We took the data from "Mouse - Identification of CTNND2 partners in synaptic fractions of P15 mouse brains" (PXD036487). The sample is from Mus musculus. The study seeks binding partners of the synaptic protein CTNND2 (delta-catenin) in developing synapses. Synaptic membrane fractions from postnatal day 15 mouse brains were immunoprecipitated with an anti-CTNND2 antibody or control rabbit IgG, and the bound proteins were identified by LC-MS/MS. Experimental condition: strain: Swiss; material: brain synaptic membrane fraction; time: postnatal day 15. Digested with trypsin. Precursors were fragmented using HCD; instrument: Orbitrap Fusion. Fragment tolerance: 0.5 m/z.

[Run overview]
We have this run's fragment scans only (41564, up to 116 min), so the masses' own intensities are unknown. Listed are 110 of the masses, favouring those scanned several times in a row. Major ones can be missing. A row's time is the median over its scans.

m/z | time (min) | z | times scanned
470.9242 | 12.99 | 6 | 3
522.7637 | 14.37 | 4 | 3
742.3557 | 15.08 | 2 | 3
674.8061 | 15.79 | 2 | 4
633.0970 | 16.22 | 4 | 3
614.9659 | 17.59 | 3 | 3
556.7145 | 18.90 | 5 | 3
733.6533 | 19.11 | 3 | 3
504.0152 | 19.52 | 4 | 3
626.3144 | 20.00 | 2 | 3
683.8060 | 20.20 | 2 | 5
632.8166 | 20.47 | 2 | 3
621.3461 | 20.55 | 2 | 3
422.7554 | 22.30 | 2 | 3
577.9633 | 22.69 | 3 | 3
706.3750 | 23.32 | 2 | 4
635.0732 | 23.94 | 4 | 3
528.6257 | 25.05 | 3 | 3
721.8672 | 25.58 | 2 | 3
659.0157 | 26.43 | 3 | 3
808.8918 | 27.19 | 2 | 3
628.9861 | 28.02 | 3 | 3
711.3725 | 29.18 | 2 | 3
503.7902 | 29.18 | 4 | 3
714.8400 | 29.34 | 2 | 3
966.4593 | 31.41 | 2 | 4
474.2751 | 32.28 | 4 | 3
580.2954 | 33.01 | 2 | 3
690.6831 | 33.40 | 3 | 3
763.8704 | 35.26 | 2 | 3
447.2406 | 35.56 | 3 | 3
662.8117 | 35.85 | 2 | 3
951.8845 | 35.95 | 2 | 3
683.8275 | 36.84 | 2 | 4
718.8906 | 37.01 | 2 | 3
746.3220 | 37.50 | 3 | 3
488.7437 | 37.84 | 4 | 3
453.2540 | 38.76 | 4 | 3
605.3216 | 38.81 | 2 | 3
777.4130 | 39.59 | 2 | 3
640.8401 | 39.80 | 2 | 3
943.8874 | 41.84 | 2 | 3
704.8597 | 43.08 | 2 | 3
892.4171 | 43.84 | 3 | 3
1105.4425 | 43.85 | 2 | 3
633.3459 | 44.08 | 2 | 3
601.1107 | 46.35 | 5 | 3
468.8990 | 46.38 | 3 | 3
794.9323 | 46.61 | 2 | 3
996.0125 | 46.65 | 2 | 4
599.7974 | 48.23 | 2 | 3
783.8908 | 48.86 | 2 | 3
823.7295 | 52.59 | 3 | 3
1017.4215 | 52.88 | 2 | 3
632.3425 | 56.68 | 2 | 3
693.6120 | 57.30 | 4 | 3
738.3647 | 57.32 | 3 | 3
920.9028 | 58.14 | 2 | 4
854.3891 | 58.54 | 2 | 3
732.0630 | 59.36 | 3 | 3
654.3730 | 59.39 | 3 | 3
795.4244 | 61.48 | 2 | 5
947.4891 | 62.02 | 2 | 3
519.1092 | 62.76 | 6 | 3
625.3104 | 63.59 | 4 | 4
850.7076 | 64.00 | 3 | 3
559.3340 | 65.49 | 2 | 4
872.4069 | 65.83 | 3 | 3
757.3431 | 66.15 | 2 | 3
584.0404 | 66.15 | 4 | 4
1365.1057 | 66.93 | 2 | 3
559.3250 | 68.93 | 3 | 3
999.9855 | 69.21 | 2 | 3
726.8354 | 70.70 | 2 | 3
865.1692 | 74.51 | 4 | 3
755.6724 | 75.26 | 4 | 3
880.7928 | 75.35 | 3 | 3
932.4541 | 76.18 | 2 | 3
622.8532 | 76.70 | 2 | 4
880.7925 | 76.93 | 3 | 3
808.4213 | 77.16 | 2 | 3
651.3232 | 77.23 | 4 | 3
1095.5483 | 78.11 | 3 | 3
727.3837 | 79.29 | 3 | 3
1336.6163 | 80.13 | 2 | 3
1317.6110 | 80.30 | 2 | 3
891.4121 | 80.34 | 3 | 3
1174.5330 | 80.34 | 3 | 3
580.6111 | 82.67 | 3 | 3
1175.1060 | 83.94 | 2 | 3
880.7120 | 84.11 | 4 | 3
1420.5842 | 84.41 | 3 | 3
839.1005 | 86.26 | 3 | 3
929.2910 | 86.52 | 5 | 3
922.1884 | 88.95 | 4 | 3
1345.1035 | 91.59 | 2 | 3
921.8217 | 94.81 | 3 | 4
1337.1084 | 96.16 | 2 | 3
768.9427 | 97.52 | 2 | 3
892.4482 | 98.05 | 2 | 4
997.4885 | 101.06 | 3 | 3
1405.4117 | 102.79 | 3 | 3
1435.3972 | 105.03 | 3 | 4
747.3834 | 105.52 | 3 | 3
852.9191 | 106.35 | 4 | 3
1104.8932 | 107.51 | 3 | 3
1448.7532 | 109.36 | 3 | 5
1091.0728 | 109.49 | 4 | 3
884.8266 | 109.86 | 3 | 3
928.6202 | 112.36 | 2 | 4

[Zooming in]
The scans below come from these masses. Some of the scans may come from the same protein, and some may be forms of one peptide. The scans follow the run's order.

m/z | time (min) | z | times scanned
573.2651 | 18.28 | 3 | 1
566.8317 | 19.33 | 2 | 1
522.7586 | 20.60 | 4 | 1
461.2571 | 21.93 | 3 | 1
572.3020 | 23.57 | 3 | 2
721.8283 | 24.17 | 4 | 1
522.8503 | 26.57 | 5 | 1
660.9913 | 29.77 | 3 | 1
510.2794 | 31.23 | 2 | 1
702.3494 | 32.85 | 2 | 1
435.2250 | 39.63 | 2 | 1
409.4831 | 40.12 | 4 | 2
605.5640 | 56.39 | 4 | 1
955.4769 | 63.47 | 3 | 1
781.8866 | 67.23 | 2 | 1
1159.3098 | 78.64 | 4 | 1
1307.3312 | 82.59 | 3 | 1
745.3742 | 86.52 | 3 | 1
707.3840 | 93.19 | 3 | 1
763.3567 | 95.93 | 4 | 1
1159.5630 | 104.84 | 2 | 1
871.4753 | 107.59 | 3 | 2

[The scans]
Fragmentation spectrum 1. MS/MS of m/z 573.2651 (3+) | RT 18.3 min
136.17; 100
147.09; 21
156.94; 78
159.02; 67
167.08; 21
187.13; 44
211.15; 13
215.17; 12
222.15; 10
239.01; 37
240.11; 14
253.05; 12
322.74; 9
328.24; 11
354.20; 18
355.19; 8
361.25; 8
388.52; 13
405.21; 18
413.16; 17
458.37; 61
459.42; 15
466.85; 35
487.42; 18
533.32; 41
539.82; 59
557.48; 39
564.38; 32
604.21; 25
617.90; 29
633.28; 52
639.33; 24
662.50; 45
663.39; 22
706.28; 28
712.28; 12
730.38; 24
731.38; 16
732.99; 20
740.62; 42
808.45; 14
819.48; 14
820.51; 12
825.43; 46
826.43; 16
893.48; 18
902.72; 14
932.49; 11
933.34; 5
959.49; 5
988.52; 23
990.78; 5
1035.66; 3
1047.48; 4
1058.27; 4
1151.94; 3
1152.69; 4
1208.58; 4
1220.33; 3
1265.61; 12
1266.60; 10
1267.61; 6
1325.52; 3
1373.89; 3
Peak labels:
m/z 136.17: imm(Y)
m/z 211.15: a2
m/z 239.01: b2
m/z 354.20: b3
m/z 405.21: y3
m/z 413.16: y6(2+)
m/z 533.32: y4
m/z 539.82: y13(3+)
m/z 633.28: y10(2+)
m/z 662.50: y5
m/z 663.39: y5 M+1
m/z 730.38: b7
m/z 740.62: y12(2+)
m/z 808.45: y6-NH3
m/z 825.43: y6
m/z 826.43: y6 M+1
m/z 893.48: b8
m/z 988.52: y7
m/z 1208.58: y9
m/z 1265.61: y10
m/z 1266.60: y10 M+1
Best hit: THDVGGYYYEKTER
Assignment confidence: near certain, 99%
Protein: Microtubule-associated protein 1B (Map1b, P14873)

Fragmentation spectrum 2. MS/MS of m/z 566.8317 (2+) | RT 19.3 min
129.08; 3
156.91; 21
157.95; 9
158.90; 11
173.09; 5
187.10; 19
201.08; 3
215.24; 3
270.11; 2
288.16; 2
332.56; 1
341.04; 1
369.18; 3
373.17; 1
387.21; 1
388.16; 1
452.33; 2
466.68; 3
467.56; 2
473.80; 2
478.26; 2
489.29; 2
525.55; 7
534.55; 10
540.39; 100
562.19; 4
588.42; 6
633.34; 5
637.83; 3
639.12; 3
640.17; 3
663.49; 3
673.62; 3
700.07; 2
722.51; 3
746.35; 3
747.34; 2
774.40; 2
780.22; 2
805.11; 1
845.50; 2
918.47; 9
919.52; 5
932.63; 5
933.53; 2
Peak labels:
m/z 129.08: y1-H2O
m/z 173.09: a2
m/z 201.08: b2
m/z 270.11: b3-H2O
m/z 288.16: b3
m/z 369.18: b4-H2O
m/z 466.68: y9(2+)
m/z 562.19: y5
m/z 633.34: y6
m/z 746.35: y7
m/z 932.63: y9
m/z 933.53: y9 M+1
Best hit: SLSVIASAKEK
Assignment confidence: very likely, 90%
Protein: Metabotropic glycine receptor (Gpr158, Q8C419)

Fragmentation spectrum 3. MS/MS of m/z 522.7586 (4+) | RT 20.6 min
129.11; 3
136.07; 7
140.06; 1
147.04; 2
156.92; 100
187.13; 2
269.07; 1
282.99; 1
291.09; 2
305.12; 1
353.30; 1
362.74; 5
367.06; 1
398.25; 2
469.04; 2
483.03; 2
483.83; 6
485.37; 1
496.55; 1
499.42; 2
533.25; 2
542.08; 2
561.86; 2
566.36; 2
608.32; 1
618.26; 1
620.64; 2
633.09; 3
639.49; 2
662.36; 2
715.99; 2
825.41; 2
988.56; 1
Relative to scan 1, the neutral mass is about 370.23 Da heavier. Shared peaks include that scan's y4, y5 and y6.
Peak labels:
m/z 136.07: imm(Y)
m/z 156.92: y1-H2O
m/z 187.13: a2
m/z 362.74: b6(2+)
m/z 533.25: y4
m/z 662.36: y5
m/z 825.41: y6
Best hit: TIRTHDVGGYYYEKTER
Assignment confidence: near certain, 99%
Protein: Microtubule-associated protein 1B (Map1b, P14873)

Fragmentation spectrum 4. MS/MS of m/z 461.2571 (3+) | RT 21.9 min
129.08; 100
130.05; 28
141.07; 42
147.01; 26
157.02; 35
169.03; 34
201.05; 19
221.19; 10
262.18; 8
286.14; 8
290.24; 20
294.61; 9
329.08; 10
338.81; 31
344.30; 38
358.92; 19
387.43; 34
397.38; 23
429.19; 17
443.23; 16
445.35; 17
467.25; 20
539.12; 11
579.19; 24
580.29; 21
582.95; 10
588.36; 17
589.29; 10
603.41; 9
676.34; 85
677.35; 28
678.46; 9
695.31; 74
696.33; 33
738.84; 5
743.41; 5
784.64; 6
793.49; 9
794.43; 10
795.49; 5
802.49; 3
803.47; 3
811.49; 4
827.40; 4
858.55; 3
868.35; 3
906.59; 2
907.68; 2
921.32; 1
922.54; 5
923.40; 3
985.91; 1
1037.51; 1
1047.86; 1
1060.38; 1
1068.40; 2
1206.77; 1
Peak labels:
m/z 129.08: a1 or y1-H2O
m/z 147.01: y1
m/z 201.05: y2-NH3
m/z 286.14: b2-H2O
m/z 294.61: y5(2+)
m/z 344.30: y6(2+)
m/z 443.23: y4-NH3
m/z 467.25: b3
m/z 582.95: b9(2+)
m/z 588.36: y5
m/z 695.31: b5
m/z 696.33: b5 M+1
m/z 794.43: b6
m/z 795.49: b6 M+1
m/z 802.49: y7
m/z 922.54: b7
m/z 923.40: b7 M+1
Best hit: RFYLDVKQNAK
Assignment confidence: near certain, 99%
Protein: Transcriptional activator protein Pur-alpha (Pura, P42669) (or a close relative)

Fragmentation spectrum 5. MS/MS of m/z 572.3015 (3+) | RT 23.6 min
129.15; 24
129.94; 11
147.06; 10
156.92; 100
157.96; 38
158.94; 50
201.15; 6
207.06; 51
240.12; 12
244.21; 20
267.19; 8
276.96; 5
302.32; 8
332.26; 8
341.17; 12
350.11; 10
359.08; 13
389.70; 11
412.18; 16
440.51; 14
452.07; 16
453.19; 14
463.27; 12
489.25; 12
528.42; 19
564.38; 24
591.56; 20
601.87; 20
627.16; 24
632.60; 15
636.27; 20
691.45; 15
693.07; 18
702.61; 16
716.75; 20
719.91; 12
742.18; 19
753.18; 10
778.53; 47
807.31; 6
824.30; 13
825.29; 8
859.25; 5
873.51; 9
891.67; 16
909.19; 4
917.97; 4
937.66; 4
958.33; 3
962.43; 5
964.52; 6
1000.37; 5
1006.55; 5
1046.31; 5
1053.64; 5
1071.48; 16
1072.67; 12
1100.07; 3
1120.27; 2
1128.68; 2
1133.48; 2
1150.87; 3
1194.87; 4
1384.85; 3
Peak labels:
m/z 129.15: y1-H2O
m/z 147.06: y1
m/z 267.19: b2
m/z 389.70: y7(2+)
m/z 452.07: b4
m/z 463.27: y4
m/z 627.16: b12(2+)
m/z 632.60: y12(2+)
m/z 691.45: y6
m/z 753.18: b7
m/z 778.53: y7
m/z 824.30: b8
m/z 825.29: b8 M+1
m/z 891.67: y8
m/z 937.66: b9
m/z 962.43: y9
m/z 1006.55: b10-H2O
m/z 1150.87: y11
Best hit: HEQGLSTALSVEKTSK
Assignment confidence: very likely, 90%
Protein: Splicing factor 45 (Rbm17, Q8JZX4)

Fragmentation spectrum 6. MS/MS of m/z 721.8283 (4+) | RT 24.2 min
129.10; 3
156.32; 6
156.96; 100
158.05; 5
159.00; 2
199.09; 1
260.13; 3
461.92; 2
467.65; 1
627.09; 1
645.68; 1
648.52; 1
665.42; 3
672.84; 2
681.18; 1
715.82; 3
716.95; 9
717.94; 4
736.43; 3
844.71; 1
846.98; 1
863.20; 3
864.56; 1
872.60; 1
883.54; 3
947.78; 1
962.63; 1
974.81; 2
Peak labels:
m/z 129.10: y1-H2O
m/z 260.13: y2
m/z 716.95: prec-H2O(4+)
m/z 736.43: y20(3+)
m/z 863.20: y8
Best hit: QSEDTNPESKESDTKNEVNGTSEDIK isolated at M+3
Assignment confidence: very likely, 90%
Protein: Luc7-like protein 3 (Luc7l3, Q5SUF2)

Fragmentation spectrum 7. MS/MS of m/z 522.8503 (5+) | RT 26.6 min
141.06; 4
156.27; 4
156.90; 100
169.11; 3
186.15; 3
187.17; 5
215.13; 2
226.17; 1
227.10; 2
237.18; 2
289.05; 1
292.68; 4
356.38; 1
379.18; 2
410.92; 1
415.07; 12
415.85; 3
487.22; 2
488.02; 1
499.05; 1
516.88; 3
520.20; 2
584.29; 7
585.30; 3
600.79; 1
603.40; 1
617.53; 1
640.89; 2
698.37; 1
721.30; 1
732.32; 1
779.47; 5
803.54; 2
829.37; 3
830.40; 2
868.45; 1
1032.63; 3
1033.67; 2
Peak labels:
m/z 156.90: y1-H2O
m/z 169.11: b2-NH3
m/z 186.15: b2
m/z 292.68: y5(2+)
m/z 487.22: y4
m/z 516.88: y9(2+)
m/z 520.20: y13(3+)
m/z 584.29: y5
m/z 779.47: y13(2+)
m/z 829.37: b14-H2O(2+)
m/z 1032.63: y9
m/z 1033.67: y9 M+1
Best hit: ANPEVHNYQPQYHPDVHPSQPR
Assignment confidence: very likely, 90%
Protein: Erythrocyte membrane protein band 4.1 like 4b (Epb41l4b, A2ALK6)

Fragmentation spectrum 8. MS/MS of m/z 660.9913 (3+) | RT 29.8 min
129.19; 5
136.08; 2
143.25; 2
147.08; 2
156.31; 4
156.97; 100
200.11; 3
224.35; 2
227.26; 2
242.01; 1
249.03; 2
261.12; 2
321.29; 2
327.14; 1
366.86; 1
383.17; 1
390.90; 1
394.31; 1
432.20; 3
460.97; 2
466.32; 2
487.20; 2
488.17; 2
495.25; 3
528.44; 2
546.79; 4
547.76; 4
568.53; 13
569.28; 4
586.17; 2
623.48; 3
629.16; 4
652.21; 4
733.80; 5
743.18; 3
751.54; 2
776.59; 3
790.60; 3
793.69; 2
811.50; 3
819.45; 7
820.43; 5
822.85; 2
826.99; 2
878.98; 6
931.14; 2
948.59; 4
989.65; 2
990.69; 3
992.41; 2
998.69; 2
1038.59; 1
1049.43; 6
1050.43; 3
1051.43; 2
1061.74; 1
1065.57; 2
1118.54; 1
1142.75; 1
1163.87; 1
Peak labels:
m/z 528.44: y5-H2O
m/z 568.53: b15-H2O(3+)
m/z 776.59: b6
m/z 819.45: y8
m/z 989.65: y10
m/z 992.41: b8
m/z 1049.43: b9
m/z 1050.43: b9 M+1
Best hit: REVLYDSEGLSADERGGK
Assignment confidence: near certain, 99%
Protein: Splicing factor, arginine/serine-rich 19 (Scaf1, Q5U4C3)

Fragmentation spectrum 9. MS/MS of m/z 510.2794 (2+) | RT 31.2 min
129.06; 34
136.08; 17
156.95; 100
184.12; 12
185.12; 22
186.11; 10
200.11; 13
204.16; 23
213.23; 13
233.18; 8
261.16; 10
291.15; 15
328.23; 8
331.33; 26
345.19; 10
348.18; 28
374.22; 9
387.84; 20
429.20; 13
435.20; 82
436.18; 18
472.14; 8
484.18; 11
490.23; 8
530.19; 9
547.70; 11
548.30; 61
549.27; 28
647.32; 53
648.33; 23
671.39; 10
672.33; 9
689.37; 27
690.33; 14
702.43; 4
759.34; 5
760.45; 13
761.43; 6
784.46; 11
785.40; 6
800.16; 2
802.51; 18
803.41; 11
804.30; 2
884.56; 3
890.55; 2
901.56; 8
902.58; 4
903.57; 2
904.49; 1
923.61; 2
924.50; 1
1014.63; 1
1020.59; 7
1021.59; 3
Peak labels:
m/z 129.06: b2
m/z 331.33: y3 or b4
m/z 345.19: y7(2+)
m/z 671.39: b8-H2O
m/z 689.37: b8 or y7
m/z 760.45: b9
m/z 761.43: b9 M+1
Best hit: AGTTFGPGALK
Assignment confidence: long shot, 30%
Protein: Ran-binding protein 3-like (Ranbp3l, Q6PDH4), if the peptide is right

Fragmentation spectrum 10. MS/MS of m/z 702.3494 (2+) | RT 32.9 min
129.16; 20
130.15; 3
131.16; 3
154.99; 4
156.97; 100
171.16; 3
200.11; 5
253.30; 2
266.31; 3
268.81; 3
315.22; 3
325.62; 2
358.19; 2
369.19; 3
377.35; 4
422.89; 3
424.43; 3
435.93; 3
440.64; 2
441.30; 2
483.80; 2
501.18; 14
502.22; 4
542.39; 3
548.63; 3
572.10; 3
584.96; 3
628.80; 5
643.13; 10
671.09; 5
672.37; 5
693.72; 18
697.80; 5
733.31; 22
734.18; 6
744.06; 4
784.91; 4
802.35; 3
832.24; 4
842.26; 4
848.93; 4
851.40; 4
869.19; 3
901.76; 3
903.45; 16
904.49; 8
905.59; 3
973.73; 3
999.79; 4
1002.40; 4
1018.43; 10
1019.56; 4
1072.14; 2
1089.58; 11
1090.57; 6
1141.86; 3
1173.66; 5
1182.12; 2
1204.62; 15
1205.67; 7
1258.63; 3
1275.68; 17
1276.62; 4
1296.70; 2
Peak labels:
m/z 200.11: b2
m/z 315.22: b3
m/z 358.19: a4
m/z 369.19: b4-NH3
m/z 501.18: b5
m/z 502.22: b5 M+1
m/z 733.31: y6
m/z 734.18: y6 M+1
m/z 903.45: y8
m/z 904.49: y8 M+1
m/z 1018.43: y9
m/z 1019.56: y9 M+1
m/z 1089.58: y10
m/z 1090.57: y10 M+1
m/z 1204.62: y11
m/z 1205.67: y11 M+1
m/z 1258.63: y12-NH3
m/z 1275.68: y12
m/z 1276.62: y12 M+1
Best hit: KADADGIPRGFQE
Assignment confidence: near certain, 99%
Protein: Mitochondrial translation release factor in rescue (Mtrfr, Q80VP5)

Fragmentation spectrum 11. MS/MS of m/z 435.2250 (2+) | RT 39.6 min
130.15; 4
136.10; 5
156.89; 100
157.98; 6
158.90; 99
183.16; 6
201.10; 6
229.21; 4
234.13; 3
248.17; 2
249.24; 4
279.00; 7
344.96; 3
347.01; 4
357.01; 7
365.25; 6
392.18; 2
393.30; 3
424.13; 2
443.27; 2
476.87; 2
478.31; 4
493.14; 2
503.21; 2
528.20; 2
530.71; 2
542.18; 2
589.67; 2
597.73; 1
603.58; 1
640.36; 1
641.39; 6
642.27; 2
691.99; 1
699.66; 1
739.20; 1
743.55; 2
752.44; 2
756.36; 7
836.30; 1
Peak labels:
m/z 130.15: y1-NH3
m/z 136.10: imm(Y)
m/z 201.10: a2
m/z 229.21: b2
m/z 234.13: y2
m/z 365.25: y3
m/z 392.18: b3
m/z 478.31: y4
m/z 641.39: y5
m/z 642.27: y5 M+1
m/z 756.36: y6
Best hit: LDYLMSK
Assignment confidence: very likely, 90%
Protein: Ras-specific guanine nucleotide-releasing factor RalGPS1 (Ralgps1, A2AR50)

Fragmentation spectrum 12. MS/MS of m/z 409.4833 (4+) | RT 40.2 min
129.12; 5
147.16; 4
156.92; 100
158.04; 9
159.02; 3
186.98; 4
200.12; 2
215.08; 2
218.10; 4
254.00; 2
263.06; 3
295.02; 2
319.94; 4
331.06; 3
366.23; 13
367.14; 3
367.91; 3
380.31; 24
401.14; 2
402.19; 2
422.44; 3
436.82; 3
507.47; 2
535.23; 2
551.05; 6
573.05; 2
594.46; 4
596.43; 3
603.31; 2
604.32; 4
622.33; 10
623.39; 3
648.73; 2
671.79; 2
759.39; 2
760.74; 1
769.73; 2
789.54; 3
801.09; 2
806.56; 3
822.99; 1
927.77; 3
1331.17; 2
Peak labels:
m/z 147.16: y1
m/z 218.10: y2
m/z 331.06: y3
m/z 380.31: b6(2+)
m/z 422.44: b3
m/z 436.82: b7(2+)
m/z 507.47: y9(2+)
m/z 551.05: b9(2+)
m/z 604.32: b5-H2O
m/z 622.33: b5
m/z 623.39: b5 M+1
m/z 759.39: b6
Best hit: RQHSIHIIDFGLAK
Assignment confidence: near certain, 99%
Protein: Casein kinase I isoform gamma-2 (Csnk1g2, Q8BVP5)

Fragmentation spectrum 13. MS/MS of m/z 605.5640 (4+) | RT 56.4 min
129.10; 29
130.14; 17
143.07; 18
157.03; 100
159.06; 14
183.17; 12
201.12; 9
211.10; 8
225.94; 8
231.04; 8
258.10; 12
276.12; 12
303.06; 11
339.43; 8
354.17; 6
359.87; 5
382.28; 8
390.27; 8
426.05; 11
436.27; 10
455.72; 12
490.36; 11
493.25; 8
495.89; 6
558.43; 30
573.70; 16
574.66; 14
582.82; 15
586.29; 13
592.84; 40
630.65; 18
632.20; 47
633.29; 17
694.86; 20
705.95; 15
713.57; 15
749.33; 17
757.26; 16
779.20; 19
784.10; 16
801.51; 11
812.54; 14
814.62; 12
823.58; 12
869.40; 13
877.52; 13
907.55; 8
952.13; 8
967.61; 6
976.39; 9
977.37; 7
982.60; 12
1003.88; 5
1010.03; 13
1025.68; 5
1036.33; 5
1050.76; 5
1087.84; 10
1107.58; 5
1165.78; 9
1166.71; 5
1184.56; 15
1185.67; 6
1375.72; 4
Peak labels:
m/z 157.03: y1-H2O
m/z 159.06: imm(W)
m/z 303.06: y4(2+)
m/z 390.27: b7(2+)
m/z 490.36: y3
m/z 495.89: y8(2+)
m/z 592.84: y10(2+)
m/z 632.20: b6
m/z 633.29: b6 M+1
m/z 749.33: y6
m/z 757.26: y13(2+)
m/z 779.20: b7
m/z 877.52: y7
m/z 907.55: b8
m/z 1107.58: b10
m/z 1184.56: y10
m/z 1185.67: y10 M+1
Best hit: STRSSIFQISKPPLQSGDWER
Assignment confidence: near certain, 98%
Protein: Regulator of G-protein signaling 7-binding protein (Rgs7bp, Q8BQP9)

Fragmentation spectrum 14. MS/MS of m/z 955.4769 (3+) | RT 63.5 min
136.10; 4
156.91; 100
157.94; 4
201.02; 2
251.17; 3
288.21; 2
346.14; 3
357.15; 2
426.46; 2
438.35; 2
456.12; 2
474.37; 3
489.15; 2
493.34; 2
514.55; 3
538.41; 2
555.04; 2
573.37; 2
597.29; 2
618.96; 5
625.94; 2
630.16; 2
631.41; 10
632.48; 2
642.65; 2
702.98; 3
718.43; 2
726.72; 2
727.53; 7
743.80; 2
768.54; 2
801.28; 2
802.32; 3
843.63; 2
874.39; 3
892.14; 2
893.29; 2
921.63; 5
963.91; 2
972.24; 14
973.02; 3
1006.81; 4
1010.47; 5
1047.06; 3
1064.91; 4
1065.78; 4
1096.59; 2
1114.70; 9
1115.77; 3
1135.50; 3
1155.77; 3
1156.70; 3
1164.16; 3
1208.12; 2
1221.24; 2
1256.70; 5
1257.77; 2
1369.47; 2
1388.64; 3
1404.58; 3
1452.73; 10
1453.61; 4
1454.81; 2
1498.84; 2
Peak labels: none
Best hit: no peptide assigned

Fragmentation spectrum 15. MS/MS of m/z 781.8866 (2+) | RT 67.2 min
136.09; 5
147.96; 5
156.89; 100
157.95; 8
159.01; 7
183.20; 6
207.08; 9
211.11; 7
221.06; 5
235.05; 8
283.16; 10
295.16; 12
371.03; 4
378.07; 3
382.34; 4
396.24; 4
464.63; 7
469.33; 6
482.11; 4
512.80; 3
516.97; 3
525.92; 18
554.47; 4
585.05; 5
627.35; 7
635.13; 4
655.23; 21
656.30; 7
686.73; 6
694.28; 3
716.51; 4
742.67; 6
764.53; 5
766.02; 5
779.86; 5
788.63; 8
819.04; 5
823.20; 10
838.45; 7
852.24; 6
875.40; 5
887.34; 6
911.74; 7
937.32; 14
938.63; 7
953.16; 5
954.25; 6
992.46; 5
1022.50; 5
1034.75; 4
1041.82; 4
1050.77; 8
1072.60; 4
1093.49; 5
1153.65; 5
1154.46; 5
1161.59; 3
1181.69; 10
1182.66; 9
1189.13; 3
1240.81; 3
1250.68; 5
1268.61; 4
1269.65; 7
Peak labels:
m/z 147.96: y1
m/z 156.89: b2-H2O
m/z 295.16: y2
m/z 525.92: b10(2+)
m/z 627.35: a6
m/z 655.23: b6
m/z 656.30: b6 M+1
m/z 823.20: b8
m/z 937.32: b9
m/z 1022.50: a10
m/z 1181.69: b11
m/z 1250.68: b12-H2O
m/z 1268.61: b12
Best hit: SSRPQVPANLMSFE
Assignment confidence: near certain, 99%
Protein: Ras-specific guanine nucleotide-releasing factor RalGPS1 (Ralgps1, A2AR50)

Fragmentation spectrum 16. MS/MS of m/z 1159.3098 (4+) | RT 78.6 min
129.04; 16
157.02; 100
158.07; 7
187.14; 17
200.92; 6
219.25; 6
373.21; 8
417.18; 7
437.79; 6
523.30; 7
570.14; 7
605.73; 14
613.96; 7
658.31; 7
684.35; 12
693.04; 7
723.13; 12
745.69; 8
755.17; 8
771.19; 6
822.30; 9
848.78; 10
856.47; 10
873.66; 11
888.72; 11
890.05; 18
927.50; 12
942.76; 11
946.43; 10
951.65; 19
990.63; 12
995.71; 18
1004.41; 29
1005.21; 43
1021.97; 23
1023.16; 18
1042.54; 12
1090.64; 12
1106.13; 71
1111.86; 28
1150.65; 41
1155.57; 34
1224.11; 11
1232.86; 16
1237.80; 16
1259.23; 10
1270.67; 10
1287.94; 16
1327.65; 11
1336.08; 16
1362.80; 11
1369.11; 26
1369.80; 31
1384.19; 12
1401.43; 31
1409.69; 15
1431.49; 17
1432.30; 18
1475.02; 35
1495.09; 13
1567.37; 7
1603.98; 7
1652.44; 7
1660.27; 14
Peak labels: none
Best hit: not identified

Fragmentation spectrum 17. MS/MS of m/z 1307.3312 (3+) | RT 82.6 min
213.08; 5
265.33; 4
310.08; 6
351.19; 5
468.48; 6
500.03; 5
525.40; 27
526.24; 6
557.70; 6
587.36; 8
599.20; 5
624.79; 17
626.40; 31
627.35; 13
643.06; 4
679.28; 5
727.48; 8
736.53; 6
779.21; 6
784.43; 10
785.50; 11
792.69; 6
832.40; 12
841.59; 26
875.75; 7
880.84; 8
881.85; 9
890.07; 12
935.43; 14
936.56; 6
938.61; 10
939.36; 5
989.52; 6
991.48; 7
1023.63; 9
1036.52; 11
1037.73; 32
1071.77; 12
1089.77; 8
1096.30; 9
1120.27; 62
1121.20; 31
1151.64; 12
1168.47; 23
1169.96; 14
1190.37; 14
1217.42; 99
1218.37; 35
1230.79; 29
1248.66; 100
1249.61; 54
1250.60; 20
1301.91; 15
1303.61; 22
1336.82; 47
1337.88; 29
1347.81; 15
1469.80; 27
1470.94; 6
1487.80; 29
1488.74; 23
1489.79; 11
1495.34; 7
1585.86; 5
Peak labels:
m/z 468.48: y9(2+)
m/z 525.40: y5
m/z 526.24: y5 M+1
m/z 624.79: y12(2+)
m/z 626.40: y6
m/z 627.35: y6 M+1
m/z 841.59: b16(2+)
m/z 875.75: y17(2+)
m/z 890.07: b17(2+)
m/z 935.43: y9
m/z 936.56: y9 M+1
m/z 938.61: b18(2+)
m/z 1036.52: y10
m/z 1037.73: b20(2+)
m/z 1071.77: y21(2+)
m/z 1120.27: y22(2+)
m/z 1151.64: y11
m/z 1168.47: y23(2+)
m/z 1217.42: y24(2+)
m/z 1230.79: b24(2+)
m/z 1248.66: y12
m/z 1249.61: y12 M+1
m/z 1303.61: b12
m/z 1336.82: b26(2+)
m/z 1347.81: y13
m/z 1469.80: b14-H2O
m/z 1470.94: b14-H2O M+1
m/z 1487.80: b14
m/z 1488.74: b14 M+1
Best hit: IPQEPRPSPEGDPSPPPPPTPMSALVPDTPPDTPPALK
Assignment confidence: very likely, 90%
Protein: MAP7 domain-containing protein 1 (Map7d1, A2AJI0)

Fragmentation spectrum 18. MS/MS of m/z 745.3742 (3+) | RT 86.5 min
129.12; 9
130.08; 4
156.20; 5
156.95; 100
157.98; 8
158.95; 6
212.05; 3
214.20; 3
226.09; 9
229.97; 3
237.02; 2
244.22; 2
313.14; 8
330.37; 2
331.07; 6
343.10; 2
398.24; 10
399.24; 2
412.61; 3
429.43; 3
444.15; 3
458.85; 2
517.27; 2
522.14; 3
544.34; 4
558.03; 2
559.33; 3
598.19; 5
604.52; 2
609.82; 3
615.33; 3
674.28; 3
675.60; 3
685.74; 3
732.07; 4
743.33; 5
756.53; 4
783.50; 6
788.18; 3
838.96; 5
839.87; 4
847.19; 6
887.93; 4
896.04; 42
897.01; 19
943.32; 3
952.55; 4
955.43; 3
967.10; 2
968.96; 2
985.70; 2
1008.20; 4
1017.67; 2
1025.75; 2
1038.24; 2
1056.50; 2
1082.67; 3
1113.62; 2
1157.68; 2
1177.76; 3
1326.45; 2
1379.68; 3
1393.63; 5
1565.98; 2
Peak labels:
m/z 129.12: y1-H2O
m/z 156.95: b3-H2O(2+)
m/z 226.09: y2-H2O
m/z 244.22: y2
m/z 313.14: b3-H2O
m/z 331.07: b3
m/z 398.24: y4
m/z 399.24: y4 M+1
m/z 444.15: b4
m/z 598.19: y6
m/z 783.50: y13(2+)
m/z 896.04: y15(2+)
m/z 952.55: y16(2+)
m/z 1379.68: y12
Best hit: TTQIPQWCVEYMRSLPGPK
Assignment confidence: near certain, 99%
Protein: ATP-dependent RNA helicase DHX15 (Dhx15, O35286)

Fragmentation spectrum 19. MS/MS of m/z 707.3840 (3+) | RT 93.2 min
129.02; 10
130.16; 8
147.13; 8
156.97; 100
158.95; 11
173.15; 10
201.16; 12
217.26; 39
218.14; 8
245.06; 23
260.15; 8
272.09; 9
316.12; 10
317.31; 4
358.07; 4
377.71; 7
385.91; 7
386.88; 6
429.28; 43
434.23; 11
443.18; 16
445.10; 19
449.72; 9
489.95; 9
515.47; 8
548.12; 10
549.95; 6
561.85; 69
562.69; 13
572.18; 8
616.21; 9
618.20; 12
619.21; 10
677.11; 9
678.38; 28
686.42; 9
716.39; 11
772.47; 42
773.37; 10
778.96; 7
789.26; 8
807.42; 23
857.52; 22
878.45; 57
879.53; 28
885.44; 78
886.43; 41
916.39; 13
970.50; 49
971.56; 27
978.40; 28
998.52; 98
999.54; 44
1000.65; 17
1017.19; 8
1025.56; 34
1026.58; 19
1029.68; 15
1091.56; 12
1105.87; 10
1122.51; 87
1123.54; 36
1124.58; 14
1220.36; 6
Peak labels:
m/z 147.13: y1
m/z 173.15: a2
m/z 201.16: b2
m/z 260.15: y2
m/z 358.07: b7(2+)
m/z 377.71: b8-H2O(2+)
m/z 443.18: b9(2+)
m/z 561.85: y10(2+)
m/z 618.20: y11(2+)
m/z 678.38: y6
m/z 772.47: b8
m/z 773.37: b8 M+1
m/z 807.42: y7
m/z 857.52: b17(2+) or a9
m/z 878.45: y8
m/z 879.53: y8 M+1
m/z 885.44: b9
m/z 886.43: b9 M+1
m/z 998.52: b10
m/z 999.54: b10 M+1
m/z 1017.19: y19(2+)
m/z 1025.56: y9
m/z 1026.58: y9 M+1
m/z 1122.51: y10
m/z 1123.54: y10 M+1
Best hit: SLGRTAEGLLPFAEAEAFLK
Assignment confidence: near certain, 99%
Protein: MAP7 domain-containing protein 1 (Map7d1, A2AJI0)

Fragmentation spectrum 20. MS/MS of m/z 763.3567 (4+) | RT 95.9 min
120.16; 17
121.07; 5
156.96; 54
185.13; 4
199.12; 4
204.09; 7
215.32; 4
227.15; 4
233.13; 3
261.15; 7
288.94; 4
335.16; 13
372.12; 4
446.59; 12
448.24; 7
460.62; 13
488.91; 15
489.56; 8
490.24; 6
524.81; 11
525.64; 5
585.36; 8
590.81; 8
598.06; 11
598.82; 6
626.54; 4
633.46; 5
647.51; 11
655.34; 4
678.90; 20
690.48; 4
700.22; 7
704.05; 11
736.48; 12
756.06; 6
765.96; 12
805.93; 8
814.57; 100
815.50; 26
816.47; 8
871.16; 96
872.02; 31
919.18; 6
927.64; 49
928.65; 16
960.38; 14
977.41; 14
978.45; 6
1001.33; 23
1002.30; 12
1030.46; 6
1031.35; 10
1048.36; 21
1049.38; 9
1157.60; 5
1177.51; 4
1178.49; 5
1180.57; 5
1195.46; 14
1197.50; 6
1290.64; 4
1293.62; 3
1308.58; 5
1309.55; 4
Peak labels:
m/z 120.16: imm(F)
m/z 204.09: y2
m/z 335.16: y3
m/z 372.12: b3-NH3
m/z 448.24: y4
m/z 585.36: y5
m/z 678.90: y12(2+)
m/z 700.22: y6
m/z 736.48: y13(2+)
m/z 814.57: y15(2+)
m/z 871.16: y16(2+)
m/z 927.64: y17(2+)
m/z 1001.33: y18(2+)
m/z 1157.60: y10
m/z 1180.57: b11-NH3
m/z 1197.50: b11
Best hit: QMEVCEVCGAFLIVGDAQSRVDDHLMGK
Assignment confidence: near certain, 99%
Protein: Luc7-like protein 3 (Luc7l3, Q5SUF2)

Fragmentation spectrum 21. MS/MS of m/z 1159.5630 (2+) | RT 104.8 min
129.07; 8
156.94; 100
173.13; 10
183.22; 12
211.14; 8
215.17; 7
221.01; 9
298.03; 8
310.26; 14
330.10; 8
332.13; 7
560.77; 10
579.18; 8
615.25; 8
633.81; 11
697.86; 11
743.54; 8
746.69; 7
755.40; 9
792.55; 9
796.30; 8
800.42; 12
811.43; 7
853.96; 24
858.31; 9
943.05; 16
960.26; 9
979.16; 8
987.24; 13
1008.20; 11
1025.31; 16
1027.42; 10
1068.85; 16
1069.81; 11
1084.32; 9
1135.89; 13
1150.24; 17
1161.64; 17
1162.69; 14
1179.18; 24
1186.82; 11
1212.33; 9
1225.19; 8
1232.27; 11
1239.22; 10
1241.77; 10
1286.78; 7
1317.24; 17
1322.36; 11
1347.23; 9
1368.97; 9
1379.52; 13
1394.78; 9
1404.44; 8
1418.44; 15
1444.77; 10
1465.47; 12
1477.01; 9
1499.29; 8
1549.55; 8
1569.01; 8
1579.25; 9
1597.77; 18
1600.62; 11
Peak labels: none
Best hit: unassigned

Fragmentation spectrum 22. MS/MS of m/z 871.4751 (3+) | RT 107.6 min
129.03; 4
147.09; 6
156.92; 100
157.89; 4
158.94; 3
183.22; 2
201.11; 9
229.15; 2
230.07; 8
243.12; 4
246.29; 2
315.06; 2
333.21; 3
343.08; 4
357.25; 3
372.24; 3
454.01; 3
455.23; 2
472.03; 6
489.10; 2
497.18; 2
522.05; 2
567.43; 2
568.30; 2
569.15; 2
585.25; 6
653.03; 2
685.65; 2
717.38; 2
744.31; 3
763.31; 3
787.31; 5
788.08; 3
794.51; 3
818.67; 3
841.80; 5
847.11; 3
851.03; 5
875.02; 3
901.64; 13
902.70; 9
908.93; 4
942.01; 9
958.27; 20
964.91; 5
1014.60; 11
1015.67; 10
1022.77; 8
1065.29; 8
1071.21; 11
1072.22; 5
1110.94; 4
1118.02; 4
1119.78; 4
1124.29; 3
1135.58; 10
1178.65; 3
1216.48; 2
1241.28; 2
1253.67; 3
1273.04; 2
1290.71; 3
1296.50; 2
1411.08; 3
Peak labels:
m/z 129.03: y1-H2O
m/z 147.09: y1
m/z 229.15: y2-NH3
m/z 230.07: b2
m/z 246.29: y2
m/z 333.21: y3
m/z 343.08: b3
m/z 472.03: b4
m/z 585.25: b5
m/z 717.38: y7
m/z 851.03: y16(2+)
m/z 901.64: y17(2+)
m/z 958.27: y18(2+)
m/z 1014.60: y19(2+)
m/z 1071.21: y20(2+)
m/z 1135.58: y21(2+)
m/z 1253.67: y12-H2O
Best hit: DNLELILTQSVDEIGVRGDLVSVK
Assignment confidence: near certain, 99%
Protein: Large ribosomal subunit protein bL9m (Mrpl9, Q99N94)

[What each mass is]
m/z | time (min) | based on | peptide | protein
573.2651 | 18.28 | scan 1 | THDVGGYYYEKTER | Map1b
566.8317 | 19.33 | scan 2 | SLSVIASAKEK | Gpr158
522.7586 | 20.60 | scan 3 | TIRTHDVGGYYYEKTER | Map1b
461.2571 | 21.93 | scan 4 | RFYLDVKQNAK | Pura (or a close relative)
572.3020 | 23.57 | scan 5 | HEQGLSTALSVEKTSK | Rbm17
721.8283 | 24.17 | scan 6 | QSEDTNPESKESDTKNEVNGTSEDIK isolated at M+3 | Luc7l3
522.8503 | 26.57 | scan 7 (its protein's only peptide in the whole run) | ANPEVHNYQPQYHPDVHPSQPR | Epb41l4b (rests on one peptide)
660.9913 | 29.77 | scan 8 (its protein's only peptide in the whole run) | REVLYDSEGLSADERGGK | Scaf1 (rests on one peptide)
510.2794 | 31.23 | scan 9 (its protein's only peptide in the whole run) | AGTTFGPGALK (only a guess) | Ranbp3l, if the peptide is right (rests on one peptide)
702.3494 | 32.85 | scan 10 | KADADGIPRGFQE | Mtrfr
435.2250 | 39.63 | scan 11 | LDYLMSK | Ralgps1
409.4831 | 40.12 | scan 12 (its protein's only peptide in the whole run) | RQHSIHIIDFGLAK | Csnk1g2 (rests on one peptide)
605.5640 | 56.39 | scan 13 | STRSSIFQISKPPLQSGDWER | Rgs7bp
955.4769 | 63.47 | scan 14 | unlabelled | -
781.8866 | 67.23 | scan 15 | SSRPQVPANLMSFE | Ralgps1
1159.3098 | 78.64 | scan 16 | unlabelled | -
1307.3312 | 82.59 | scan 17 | IPQEPRPSPEGDPSPPPPPTPMSALVPDTPPDTPPALK | Map7d1
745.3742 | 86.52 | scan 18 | TTQIPQWCVEYMRSLPGPK | Dhx15
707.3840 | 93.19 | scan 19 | SLGRTAEGLLPFAEAEAFLK | Map7d1
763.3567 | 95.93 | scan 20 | QMEVCEVCGAFLIVGDAQSRVDDHLMGK | Luc7l3
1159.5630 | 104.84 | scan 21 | unlabelled | -
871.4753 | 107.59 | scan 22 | DNLELILTQSVDEIGVRGDLVSVK | Mrpl9

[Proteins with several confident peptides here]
- Scans 1 and 3: 2 peptides of Microtubule-associated protein 1B (Map1b, P14873). These scans cover residues 1891-1907 of its 2464 residues.
- Scans 6 and 20: 2 peptides of Luc7-like protein 3 (Luc7l3, Q5SUF2). These scans cover residues 188-215 and 399-424 of its 432 residues.
- Scans 11 and 15: 2 peptides of Ras-specific guanine nucleotide-releasing factor RalGPS1 (Ralgps1, A2AR50). These scans cover residues 174-180 and 572-585 of its 585 residues.
- Scans 17 and 19: 2 peptides of MAP7 domain-containing protein 1 (Map7d1, A2AJI0). These scans cover residues 21-58 and 814-833 of its 846 residues.